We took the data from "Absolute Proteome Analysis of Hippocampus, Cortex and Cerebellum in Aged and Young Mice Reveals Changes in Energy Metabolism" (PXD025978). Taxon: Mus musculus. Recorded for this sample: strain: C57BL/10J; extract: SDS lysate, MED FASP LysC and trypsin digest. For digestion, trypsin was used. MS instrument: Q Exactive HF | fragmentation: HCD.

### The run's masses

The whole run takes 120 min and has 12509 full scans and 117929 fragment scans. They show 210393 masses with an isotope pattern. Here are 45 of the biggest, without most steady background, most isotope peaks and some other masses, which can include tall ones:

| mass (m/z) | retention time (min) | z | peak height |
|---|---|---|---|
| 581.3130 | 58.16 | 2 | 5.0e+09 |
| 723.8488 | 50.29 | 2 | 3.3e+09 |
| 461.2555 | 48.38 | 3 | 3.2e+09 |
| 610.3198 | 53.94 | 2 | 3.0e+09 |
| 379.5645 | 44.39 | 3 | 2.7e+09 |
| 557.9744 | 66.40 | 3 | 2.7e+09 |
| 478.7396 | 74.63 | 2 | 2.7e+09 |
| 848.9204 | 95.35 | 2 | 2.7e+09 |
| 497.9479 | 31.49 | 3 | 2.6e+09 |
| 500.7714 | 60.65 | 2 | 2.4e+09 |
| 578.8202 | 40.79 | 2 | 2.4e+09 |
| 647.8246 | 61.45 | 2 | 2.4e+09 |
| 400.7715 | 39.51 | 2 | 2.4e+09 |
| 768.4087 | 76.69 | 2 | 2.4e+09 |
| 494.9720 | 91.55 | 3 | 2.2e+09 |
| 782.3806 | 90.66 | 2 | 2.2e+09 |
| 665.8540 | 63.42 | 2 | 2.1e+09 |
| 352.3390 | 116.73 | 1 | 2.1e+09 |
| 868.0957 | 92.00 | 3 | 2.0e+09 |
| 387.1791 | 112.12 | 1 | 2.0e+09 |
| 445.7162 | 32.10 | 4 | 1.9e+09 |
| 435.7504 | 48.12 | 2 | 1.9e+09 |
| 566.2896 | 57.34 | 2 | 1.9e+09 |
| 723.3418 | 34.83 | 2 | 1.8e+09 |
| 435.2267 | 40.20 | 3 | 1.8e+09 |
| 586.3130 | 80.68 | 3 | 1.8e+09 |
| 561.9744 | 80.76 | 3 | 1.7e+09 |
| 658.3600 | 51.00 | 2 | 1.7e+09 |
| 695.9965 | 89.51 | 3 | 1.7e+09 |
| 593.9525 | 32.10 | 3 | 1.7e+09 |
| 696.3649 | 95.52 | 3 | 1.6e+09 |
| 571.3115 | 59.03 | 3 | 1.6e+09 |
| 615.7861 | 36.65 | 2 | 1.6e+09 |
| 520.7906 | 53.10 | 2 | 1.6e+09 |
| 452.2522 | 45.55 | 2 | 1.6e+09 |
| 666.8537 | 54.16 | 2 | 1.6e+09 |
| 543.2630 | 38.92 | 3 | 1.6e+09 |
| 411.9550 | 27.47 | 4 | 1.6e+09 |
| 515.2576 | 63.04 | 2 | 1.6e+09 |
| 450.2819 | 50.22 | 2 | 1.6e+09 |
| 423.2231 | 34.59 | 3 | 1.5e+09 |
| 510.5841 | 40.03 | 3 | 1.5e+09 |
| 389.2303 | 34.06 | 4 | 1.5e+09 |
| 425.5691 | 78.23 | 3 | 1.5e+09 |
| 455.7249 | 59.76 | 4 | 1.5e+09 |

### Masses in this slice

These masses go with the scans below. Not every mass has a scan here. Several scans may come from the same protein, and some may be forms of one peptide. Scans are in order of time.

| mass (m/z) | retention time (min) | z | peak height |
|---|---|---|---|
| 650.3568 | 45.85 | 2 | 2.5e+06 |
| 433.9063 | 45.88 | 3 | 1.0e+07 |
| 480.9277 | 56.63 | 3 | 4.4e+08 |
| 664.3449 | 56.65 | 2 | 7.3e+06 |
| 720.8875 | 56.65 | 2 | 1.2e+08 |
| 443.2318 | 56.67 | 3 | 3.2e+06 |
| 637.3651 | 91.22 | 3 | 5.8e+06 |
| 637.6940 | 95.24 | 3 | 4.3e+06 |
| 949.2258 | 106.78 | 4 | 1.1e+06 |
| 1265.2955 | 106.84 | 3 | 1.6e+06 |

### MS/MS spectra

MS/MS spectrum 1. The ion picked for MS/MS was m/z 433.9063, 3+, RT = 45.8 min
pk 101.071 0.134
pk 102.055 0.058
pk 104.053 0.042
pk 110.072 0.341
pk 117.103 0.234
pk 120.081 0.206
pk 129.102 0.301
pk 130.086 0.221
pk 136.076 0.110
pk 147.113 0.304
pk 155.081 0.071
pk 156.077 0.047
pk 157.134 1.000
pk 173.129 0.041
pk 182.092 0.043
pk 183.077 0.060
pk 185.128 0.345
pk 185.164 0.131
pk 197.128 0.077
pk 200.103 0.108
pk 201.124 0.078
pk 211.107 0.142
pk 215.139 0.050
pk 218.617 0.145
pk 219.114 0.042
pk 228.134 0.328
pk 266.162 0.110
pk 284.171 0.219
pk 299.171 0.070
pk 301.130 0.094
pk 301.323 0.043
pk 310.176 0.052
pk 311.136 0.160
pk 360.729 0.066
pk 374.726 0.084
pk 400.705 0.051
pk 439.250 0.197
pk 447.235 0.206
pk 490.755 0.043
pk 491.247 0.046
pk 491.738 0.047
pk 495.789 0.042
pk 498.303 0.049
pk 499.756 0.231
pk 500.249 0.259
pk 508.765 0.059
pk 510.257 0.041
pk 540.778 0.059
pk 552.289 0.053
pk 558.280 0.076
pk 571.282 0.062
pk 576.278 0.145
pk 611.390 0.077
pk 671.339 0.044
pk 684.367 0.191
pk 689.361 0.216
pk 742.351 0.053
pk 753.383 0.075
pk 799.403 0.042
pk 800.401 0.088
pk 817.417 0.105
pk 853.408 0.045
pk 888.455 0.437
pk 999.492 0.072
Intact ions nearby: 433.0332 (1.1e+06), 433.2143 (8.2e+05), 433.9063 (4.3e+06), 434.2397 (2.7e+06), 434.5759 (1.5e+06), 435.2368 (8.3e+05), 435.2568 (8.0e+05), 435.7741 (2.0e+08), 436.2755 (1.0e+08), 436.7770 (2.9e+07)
Fragment annotation: 147.113 (y_1), 284.171 (y_2), 447.235 (y_3), 576.278 (y_4), 689.361 (y_5), 817.417 (y_6), 888.455 (y_7), 508.765 (y_8 2+), 185.128 (b_2), 129.102 (y_1-H2O), 130.086 (y_1-NH3), 266.162 (y_2-H2O), 799.403 (y_6-H2O), 800.401 (y_6-NH3), 400.705 (y_6-NH3 2+), 999.492 (y_8-NH3), 499.756 (y_8-H2O 2+), 500.249 (y_8-NH3 2+), 157.134 (a_2), 200.103 (internal QA), 228.134 (internal VQ), 299.171 (internal VQA), 301.130 (internal YH), 101.071 (immonium Q), 102.055 (immonium E), 110.072 (immonium H), 136.076 (immonium Y)
Likeliest peptide: ALVQAQLEYHK, probability 99%

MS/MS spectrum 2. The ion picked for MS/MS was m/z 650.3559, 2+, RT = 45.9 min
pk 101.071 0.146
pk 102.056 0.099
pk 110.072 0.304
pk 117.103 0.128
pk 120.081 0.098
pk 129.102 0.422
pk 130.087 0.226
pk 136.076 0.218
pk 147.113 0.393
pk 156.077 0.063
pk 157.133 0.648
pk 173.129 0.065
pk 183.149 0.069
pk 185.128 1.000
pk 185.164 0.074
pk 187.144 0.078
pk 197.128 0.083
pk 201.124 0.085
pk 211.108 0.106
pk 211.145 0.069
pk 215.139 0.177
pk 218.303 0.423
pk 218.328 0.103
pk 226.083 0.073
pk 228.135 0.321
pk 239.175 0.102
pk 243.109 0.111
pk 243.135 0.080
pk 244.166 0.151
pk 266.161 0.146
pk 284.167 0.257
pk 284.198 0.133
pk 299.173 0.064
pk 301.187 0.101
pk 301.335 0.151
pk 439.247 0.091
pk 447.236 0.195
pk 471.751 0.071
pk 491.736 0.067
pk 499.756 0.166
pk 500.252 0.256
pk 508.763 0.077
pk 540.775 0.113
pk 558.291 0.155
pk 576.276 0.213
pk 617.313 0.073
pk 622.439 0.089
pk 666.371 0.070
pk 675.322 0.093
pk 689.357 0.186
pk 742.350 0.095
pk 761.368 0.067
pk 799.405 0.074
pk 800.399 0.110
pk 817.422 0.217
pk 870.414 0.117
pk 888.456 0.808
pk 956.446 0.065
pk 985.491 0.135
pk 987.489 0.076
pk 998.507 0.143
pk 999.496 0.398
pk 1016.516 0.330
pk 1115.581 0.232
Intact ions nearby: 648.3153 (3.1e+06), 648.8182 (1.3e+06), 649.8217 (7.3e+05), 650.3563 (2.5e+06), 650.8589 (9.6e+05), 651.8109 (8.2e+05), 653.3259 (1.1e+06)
Same neutral mass as scan 1, in a different charge state and at about the same time. Recurring here: that scan's y_1, y_2, y_3, y_4, y_5, y_6, y_7 and y_8 2+.
Fragment annotation: 147.113 (y_1), 284.167 (y_2), 447.236 (y_3), 576.276 (y_4), 689.357 (y_5), 817.422 (y_6), 888.456 (y_7), 1016.516 (y_8), 508.763 (y_8 2+), 1115.581 (y_9), 558.291 (y_9 2+), 185.128 (b_2), 284.198 (b_3), 129.102 (y_1-H2O), 130.087 (y_1-NH3), 266.161 (y_2-H2O), 799.405 (y_6-H2O), 800.399 (y_6-NH3), 998.507 (y_8-H2O), 499.756 (y_8-H2O 2+), 500.252 (y_8-NH3 2+), 157.133 (a_2), 215.139 (internal LE-CO), 228.135 (internal VQ), 243.135 (internal LE), 299.173 (internal VQA), 101.071 (immonium Q), 102.056 (immonium E), 110.072 (immonium H), 136.076 (immonium Y)
Likeliest peptide: ALVQAQLEYHK, probability 99%

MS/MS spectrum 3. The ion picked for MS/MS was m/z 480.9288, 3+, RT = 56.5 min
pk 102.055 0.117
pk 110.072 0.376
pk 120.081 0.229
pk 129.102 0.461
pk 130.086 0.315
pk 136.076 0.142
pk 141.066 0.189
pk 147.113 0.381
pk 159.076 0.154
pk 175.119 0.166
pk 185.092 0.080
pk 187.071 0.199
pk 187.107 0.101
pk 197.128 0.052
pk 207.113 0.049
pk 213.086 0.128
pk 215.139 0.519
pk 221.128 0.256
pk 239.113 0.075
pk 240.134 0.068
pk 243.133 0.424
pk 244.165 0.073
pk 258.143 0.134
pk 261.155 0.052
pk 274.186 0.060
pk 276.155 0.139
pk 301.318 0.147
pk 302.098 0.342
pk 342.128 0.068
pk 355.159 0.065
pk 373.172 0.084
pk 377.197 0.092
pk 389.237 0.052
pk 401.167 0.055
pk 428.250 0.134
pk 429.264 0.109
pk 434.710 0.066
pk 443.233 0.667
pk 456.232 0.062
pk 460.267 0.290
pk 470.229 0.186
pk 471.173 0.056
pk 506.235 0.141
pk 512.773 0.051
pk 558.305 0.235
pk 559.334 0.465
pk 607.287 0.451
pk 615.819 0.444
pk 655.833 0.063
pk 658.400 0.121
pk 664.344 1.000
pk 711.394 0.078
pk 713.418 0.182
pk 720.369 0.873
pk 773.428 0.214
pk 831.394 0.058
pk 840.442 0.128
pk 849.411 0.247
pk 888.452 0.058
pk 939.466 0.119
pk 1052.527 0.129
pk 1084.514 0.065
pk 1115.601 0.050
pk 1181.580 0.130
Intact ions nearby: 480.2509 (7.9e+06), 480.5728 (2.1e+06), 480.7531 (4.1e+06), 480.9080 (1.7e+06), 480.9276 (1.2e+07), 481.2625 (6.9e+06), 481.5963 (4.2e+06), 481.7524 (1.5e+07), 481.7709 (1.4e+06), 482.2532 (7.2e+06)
Fragment annotation: 147.113 (y_1), 276.155 (y_2), 389.237 (y_3), 429.264 (y_7 2+), 1115.601 (y_9), 558.305 (y_9 2+), 615.819 (y_10 2+), 664.344 (y_11 2+), 443.233 (y_11 3+), 1052.527 (b_9), 129.102 (y_1-H2O), 130.086 (y_1-NH3), 258.143 (y_2-H2O), 655.833 (y_11-NH3 2+), 342.128 (internal PDE), 471.173 (internal PDEE), 102.055 (immonium E)
Likeliest peptide: IPDEELRQALEK, probability 99%
Probably co-isolated: ADDVVWVR (2+, m/z 480.25): 175.119 (y_1), 187.071 (b_2), 274.186 (y_2), 302.098 (b_3), 401.167 (b_4), 460.267 (y_3), 559.334 (y_4), 658.400 (y_5), 773.428 (y_6), 888.452 (y_7)

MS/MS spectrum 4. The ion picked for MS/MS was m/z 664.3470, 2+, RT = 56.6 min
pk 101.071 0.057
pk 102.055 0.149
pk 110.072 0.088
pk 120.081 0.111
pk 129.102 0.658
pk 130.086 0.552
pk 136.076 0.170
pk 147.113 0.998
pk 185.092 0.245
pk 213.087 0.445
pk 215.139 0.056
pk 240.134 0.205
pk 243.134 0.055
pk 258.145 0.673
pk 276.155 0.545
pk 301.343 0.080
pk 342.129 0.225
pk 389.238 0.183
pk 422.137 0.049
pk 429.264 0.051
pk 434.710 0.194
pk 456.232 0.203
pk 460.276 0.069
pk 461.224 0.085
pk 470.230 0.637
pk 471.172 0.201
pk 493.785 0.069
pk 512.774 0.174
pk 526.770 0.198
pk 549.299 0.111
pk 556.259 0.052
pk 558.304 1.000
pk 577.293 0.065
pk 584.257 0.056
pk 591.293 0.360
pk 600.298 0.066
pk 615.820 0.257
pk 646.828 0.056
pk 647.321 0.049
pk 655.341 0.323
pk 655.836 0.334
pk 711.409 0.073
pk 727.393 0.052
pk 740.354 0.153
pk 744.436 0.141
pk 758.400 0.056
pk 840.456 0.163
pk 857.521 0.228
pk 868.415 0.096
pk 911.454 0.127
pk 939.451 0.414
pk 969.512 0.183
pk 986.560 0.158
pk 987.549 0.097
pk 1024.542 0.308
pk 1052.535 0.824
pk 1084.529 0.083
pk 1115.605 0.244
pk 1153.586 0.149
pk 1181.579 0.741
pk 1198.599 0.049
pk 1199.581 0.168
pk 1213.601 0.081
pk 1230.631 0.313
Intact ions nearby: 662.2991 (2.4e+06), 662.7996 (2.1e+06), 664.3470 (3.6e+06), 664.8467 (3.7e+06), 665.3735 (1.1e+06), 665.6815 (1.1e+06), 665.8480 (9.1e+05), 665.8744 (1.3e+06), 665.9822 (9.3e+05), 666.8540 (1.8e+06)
Compared with scan 3, the neutral mass is about 113.09 Da lighter. The two peak together, so the shorter may have broken off the longer in the ion source. The peaks in common include that scan's y_1, y_2, y_3, y_7 2+, y_9, y_9 2+ and y_10 2+. Shifted by that mass: that scan's b_9 to 939.451 (b_8 here).
Fragment annotation: 147.113 (y_1), 276.155 (y_2), 389.238 (y_3), 460.276 (y_4), 744.436 (y_6), 857.521 (y_7), 429.264 (y_7 2+), 986.560 (y_8), 493.785 (y_8 2+), 1115.605 (y_9), 558.304 (y_9 2+), 1230.631 (y_10), 615.820 (y_10 2+), 213.087 (b_2), 342.129 (b_3), 471.172 (b_4), 584.257 (b_5), 740.354 (b_6), 868.415 (b_7), 434.710 (b_7 2+), 939.451 (b_8), 470.230 (b_8 2+), 1052.535 (b_9), 526.770 (b_9 2+), 1181.579 (b_10), 591.293 (b_10 2+), 129.102 (y_1-H2O), 130.086 (y_1-NH3), 258.145 (y_2-H2O), 549.299 (y_9-H2O 2+), 1213.601 (y_10-NH3), 461.224 (b_8-H2O 2+), 185.092 (a_2), 556.259 (a_5), 911.454 (a_8), 1024.542 (a_9), 1153.586 (a_10), 655.341 (p-H2O 2+), 655.836 (p-NH3 2+), 215.139 (internal EL-CO), 243.134 (internal EL), 101.071 (immonium Q), 102.055 (immonium E)
Likeliest peptide: PDEELRQALEK, probability 99%

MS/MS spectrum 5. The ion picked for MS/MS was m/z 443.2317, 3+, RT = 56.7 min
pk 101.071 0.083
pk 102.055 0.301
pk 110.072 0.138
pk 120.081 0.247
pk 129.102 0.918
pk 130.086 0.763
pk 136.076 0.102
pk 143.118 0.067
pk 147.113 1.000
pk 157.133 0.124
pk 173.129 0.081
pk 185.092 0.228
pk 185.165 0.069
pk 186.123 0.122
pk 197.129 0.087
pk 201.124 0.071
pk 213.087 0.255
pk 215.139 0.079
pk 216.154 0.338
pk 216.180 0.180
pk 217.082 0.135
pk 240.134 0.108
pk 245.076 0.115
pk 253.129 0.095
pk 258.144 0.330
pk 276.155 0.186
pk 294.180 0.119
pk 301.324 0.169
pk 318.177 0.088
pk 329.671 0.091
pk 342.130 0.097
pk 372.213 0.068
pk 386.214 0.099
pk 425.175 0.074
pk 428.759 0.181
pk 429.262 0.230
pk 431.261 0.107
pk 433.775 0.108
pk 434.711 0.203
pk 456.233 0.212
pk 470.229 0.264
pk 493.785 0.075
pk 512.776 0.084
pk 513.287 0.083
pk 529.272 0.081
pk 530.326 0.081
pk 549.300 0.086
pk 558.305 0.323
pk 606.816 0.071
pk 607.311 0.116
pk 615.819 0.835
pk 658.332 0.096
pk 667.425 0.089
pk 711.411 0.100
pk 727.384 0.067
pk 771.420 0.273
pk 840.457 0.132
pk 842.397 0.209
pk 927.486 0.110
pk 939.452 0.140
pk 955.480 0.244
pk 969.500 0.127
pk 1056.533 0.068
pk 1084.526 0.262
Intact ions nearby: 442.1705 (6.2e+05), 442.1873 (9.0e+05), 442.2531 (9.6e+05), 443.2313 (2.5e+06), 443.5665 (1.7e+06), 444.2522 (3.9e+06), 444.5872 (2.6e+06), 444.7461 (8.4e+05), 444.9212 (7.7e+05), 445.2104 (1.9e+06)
The same neutral mass as scan 4, at another charge and at about the same time. The peaks in common include scan 4's b_8, b_8 2+, y_1, y_2, y_7 2+, y_8 2+, y_9 2+ and y_10 2+.
Fragment annotation: 147.113 (y_1), 276.155 (y_2), 429.262 (y_7 2+), 493.785 (y_8 2+), 558.305 (y_9 2+), 615.819 (y_10 2+), 213.087 (b_2), 342.130 (b_3), 434.711 (b_7 2+), 939.452 (b_8), 470.229 (b_8 2+), 129.102 (y_1-H2O), 130.086 (y_1-NH3), 258.144 (y_2-H2O), 372.213 (y_3-NH3), 549.300 (y_9-H2O 2+), 606.816 (y_10-H2O 2+), 607.311 (y_10-NH3 2+), 185.092 (a_2), 217.082 (internal DE-CO), 245.076 (internal DE), 101.071 (immonium Q), 102.055 (immonium E)
Likeliest peptide: PDEELRQALEK, probability 99%

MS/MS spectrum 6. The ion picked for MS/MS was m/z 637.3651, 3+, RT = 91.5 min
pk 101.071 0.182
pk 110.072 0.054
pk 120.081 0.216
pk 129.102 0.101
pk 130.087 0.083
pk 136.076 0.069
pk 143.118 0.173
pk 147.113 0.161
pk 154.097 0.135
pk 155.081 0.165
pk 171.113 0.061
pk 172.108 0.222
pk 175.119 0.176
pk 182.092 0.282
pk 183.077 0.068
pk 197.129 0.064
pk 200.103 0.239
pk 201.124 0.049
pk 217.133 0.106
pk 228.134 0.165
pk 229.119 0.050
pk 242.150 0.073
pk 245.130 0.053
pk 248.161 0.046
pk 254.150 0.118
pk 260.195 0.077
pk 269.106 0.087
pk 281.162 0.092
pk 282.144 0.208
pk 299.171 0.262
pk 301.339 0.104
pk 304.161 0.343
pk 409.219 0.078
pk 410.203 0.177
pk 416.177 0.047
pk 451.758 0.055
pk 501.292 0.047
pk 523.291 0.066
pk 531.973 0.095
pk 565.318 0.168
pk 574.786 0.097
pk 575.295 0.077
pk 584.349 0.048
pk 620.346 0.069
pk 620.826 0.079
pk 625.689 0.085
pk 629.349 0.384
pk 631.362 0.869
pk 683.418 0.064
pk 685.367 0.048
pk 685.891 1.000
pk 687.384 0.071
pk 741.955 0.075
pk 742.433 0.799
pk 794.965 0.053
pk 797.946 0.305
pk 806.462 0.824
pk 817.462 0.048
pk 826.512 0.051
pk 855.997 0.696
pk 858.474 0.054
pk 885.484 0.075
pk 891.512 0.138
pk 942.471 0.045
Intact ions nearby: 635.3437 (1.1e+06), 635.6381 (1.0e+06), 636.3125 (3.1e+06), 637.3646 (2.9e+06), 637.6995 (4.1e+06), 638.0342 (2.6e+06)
Fragment annotation: 175.119 (y_1), 304.161 (y_2), 451.758 (y_7 2+), 501.292 (y_8 2+), 565.318 (y_9 2+), 629.349 (y_10 2+), 685.891 (y_11 2+), 742.433 (y_12 2+), 806.462 (y_13 2+), 855.997 (y_14 2+), 891.512 (y_15 2+), 200.103 (b_2), 299.171 (b_3), 416.177 (y_3-NH3), 685.367 (y_5-NH3), 885.484 (y_7-NH3), 620.346 (y_10-H2O 2+), 797.946 (y_13-NH3 2+), 182.092 (b_2-H2O), 183.077 (b_2-NH3), 281.162 (b_3-H2O), 282.144 (b_3-NH3), 409.219 (b_4-H2O), 410.203 (b_4-NH3), 523.291 (b_5-NH3), 794.965 (b_14-H2O 2+), 101.071 (a_1), 172.108 (a_2), 631.362 (p-H2O 3+), 143.118 (internal AV-CO), 171.113 (internal AV), 201.124 (internal VT), 228.134 (internal VQ), 242.150 (internal QI)
Likeliest peptide: QAVQILQQVTVRLEER, probability 99%

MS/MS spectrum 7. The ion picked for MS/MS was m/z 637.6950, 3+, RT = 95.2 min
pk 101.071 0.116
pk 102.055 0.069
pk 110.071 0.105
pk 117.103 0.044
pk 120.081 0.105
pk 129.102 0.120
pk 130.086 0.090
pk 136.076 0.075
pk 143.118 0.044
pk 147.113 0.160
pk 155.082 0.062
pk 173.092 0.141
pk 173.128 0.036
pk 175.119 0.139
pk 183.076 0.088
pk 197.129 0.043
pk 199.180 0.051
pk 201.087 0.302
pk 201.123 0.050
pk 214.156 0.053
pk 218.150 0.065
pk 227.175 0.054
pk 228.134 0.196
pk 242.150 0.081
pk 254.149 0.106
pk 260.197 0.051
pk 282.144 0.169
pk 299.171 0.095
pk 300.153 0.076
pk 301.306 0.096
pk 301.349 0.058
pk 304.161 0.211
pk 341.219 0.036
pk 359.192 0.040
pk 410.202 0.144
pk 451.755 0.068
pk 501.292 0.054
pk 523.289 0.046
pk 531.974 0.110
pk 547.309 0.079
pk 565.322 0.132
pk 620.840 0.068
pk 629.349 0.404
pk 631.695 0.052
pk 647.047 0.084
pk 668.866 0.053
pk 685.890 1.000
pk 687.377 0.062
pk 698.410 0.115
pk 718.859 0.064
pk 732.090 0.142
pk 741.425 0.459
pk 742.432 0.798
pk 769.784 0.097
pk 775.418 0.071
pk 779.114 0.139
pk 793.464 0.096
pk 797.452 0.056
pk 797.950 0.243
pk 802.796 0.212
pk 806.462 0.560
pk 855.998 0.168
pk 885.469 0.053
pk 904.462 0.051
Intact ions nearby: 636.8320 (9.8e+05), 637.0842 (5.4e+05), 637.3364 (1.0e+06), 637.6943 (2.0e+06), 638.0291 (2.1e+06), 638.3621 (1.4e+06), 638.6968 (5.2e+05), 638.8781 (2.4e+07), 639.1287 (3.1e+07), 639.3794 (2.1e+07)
Against scan 6, this peptide measures about 0.99 Da heavier. The peaks in common include scan 6's y_7 2+, y_8 2+, y_9 2+, y_10 2+, y_11 2+, y_12 2+, y_13 2+ and y_14 2+. Shifted by that mass: scan 6's b_2 to 201.087, b_3 to 300.153.
Fragment annotation: 175.119 (y_1), 304.161 (y_2), 451.755 (y_7 2+), 501.292 (y_8 2+), 565.322 (y_9 2+), 629.349 (y_10 2+), 685.890 (y_11 2+), 742.432 (y_12 2+), 806.462 (y_13 2+), 855.998 (y_14 2+), 201.087 (b_2), 300.153 (b_3), 620.840 (y_10-NH3 2+), 797.452 (y_13-H2O 2+), 797.950 (y_13-NH3 2+), 183.076 (b_2-H2O), 282.144 (b_3-H2O), 410.202 (b_4-H2O), 523.289 (b_5-H2O), 102.055 (a_1), 173.092 (a_2), 631.695 (p-H2O 3+), 173.128 (internal VT-CO), 199.180 (internal IL-CO), 201.123 (internal VT), 214.156 (internal QI-CO), 227.175 (internal IL), 228.134 (internal VQ), 242.150 (internal QI), 299.171 (internal AVQ), 341.219 (internal VQI), 101.071 (immonium Q)
Likeliest peptide: Q(+0.98)AVQILQQVTVRLEER, probability 99%

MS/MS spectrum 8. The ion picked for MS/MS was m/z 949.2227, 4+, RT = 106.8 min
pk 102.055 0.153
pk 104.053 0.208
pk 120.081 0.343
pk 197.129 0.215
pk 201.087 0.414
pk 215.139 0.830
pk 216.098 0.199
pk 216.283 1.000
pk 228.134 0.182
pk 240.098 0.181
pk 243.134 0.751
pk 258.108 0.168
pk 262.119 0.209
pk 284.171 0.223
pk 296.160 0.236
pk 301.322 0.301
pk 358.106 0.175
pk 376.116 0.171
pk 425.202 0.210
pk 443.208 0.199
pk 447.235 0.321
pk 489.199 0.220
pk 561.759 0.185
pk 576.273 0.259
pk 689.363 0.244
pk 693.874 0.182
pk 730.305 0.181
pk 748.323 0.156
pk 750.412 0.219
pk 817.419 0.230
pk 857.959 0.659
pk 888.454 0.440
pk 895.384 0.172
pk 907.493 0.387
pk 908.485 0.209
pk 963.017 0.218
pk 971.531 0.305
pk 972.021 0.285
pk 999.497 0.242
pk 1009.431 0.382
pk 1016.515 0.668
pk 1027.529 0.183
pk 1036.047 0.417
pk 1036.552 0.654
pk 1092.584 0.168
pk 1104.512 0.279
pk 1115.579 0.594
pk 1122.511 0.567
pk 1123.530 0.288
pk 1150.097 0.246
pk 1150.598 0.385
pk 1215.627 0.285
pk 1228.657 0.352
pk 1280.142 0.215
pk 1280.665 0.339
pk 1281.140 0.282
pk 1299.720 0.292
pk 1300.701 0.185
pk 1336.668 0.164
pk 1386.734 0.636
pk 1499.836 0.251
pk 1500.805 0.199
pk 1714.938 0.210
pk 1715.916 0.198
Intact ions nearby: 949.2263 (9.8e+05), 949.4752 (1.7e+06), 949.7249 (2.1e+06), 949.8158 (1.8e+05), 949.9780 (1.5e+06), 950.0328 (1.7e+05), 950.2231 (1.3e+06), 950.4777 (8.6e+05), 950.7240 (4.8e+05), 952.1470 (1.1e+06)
Relative to scan 2, this peptide measures about 2494.16 Da heavier. The peaks in common include that scan's y_2, y_3, y_4, y_5, y_6, y_7, y_8 and y_9.
Fragment annotation: 284.171 (y_2), 447.235 (y_3), 576.273 (y_4), 689.363 (y_5), 817.419 (y_6), 888.454 (y_7), 1016.515 (y_8), 1115.579 (y_9), 1228.657 (y_10), 1299.720 (y_11), 1386.734 (y_12), 693.874 (y_12 2+), 1499.836 (y_13), 750.412 (y_13 2+), 1714.938 (y_15), 857.959 (y_15 2+), 907.493 (y_16 2+), 971.531 (y_17 2+), 1036.047 (y_18 2+), 1092.584 (y_19 2+), 1150.097 (y_20 2+), 1215.627 (y_21 2+), 1280.142 (y_22 2+), 1336.668 (y_23 2+), 243.134 (b_2), 443.208 (b_4), 748.323 (b_7), 895.384 (b_8), 1009.431 (b_9), 1122.511 (b_10), 999.497 (y_8-NH3), 963.017 (y_17-NH3 2+), 1027.529 (y_18-NH3 2+), 296.160 (b_3-H2O), 425.202 (b_4-H2O), 730.305 (b_7-H2O), 1104.512 (b_10-H2O), 102.055 (a_1), 215.139 (a_2), 201.087 (internal AE), 216.098 (internal SQ), 228.134 (internal NL), 240.098 (internal EQ-H2O), 258.108 (internal EQ), 262.119 (internal FN), 358.106 (internal EMD-H2O), 376.116 (internal EMD), 489.199 (internal LEMD), 104.053 (immonium M), 120.081 (immonium F), 1036.552 (y_18 2+ M+1), 1150.598 (y_20 2+ M+1)
Likeliest peptide: EIAESSMFNLLEMDIEQVSQLSALVQAQLEYHK, probability 99%

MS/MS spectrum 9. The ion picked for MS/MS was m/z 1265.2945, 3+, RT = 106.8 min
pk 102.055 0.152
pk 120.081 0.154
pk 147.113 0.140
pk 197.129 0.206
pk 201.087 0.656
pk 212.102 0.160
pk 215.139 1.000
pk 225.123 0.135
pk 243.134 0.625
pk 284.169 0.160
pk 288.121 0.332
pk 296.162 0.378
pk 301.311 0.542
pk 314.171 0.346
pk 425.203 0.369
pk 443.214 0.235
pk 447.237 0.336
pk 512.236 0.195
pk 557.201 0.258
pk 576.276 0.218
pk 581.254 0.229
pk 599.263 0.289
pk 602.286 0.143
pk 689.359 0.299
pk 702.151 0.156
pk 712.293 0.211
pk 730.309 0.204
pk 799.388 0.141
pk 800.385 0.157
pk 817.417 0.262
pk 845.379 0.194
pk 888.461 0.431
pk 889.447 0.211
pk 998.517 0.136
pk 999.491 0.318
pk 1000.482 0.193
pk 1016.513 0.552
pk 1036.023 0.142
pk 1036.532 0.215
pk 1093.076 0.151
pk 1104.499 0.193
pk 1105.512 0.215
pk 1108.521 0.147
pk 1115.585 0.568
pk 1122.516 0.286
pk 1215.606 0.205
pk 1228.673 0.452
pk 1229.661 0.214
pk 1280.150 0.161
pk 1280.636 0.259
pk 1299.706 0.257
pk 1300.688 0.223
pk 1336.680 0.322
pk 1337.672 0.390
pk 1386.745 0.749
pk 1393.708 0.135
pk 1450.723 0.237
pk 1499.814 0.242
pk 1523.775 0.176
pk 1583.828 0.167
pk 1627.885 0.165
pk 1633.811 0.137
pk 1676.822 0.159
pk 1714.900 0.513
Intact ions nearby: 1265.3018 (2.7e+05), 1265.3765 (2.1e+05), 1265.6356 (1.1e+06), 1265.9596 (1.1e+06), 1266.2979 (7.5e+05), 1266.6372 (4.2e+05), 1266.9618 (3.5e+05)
Same neutral mass as scan 8, in a different charge state and at about the same time. The peaks in common include that scan's y_9, y_10, y_11, y_12, y_13, y_21 2+, y_22 2+ and y_23 2+.
Fragment annotation: 147.113 (y_1), 284.169 (y_2), 447.237 (y_3), 576.276 (y_4), 689.359 (y_5), 817.417 (y_6), 888.461 (y_7), 1016.513 (y_8), 1115.585 (y_9), 1228.673 (y_10), 1299.706 (y_11), 1386.745 (y_12), 1499.814 (y_13), 1627.885 (y_14), 1714.900 (y_15), 1215.606 (y_21 2+), 1280.150 (y_22 2+), 1336.680 (y_23 2+), 1523.775 (y_26 2+), 243.134 (b_2), 314.171 (b_3), 443.214 (b_4), 1122.516 (b_10), 800.385 (y_6-NH3), 998.517 (y_8-H2O), 999.491 (y_8-NH3), 225.123 (b_2-H2O), 296.162 (b_3-H2O), 425.203 (b_4-H2O), 512.236 (b_5-H2O), 599.263 (b_6-H2O), 730.309 (b_7-H2O), 1104.499 (b_10-H2O), 102.055 (a_1), 215.139 (a_2), 201.087 (internal AE), 288.121 (internal AES), 120.081 (immonium F)
Likeliest peptide: EIAESSMFNLLEMDIEQVSQLSALVQAQLEYHK, probability 99%

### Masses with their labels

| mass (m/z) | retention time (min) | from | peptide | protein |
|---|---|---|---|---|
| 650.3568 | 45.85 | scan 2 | ALVQAQLEYHK | Sh3gl2 |
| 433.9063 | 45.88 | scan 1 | ALVQAQLEYHK | Sh3gl2 |
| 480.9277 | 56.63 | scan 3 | IPDEELRQALEK | Sh3gl2 (or a close relative) |
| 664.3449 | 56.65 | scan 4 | PDEELRQALEK | Sh3gl2 (or a close relative) |
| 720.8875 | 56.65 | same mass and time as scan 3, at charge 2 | IPDEELRQALEK | Sh3gl2 (or a close relative) |
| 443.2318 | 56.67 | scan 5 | PDEELRQALEK | Sh3gl2 (or a close relative) |
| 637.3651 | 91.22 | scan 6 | QAVQILQQVTVRLEER | Sh3gl2 |
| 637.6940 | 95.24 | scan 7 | Q(+0.98)AVQILQQVTVRLEER | Sh3gl2 |
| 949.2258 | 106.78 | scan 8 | EIAESSMFNLLEMDIEQVSQLSALVQAQLEYHK | Sh3gl2 |
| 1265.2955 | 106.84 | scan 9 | EIAESSMFNLLEMDIEQVSQLSALVQAQLEYHK | Sh3gl2 |

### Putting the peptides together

- Scans 1, 2, 3, 4, 5, 6, 7, 8 and 9: 5 peptides of Endophilin-A1 (Sh3gl2, Q62420). These scans cover residues 178-189 and 195-243 of its 352 residues. 2 of the peptides could also come from a close relative.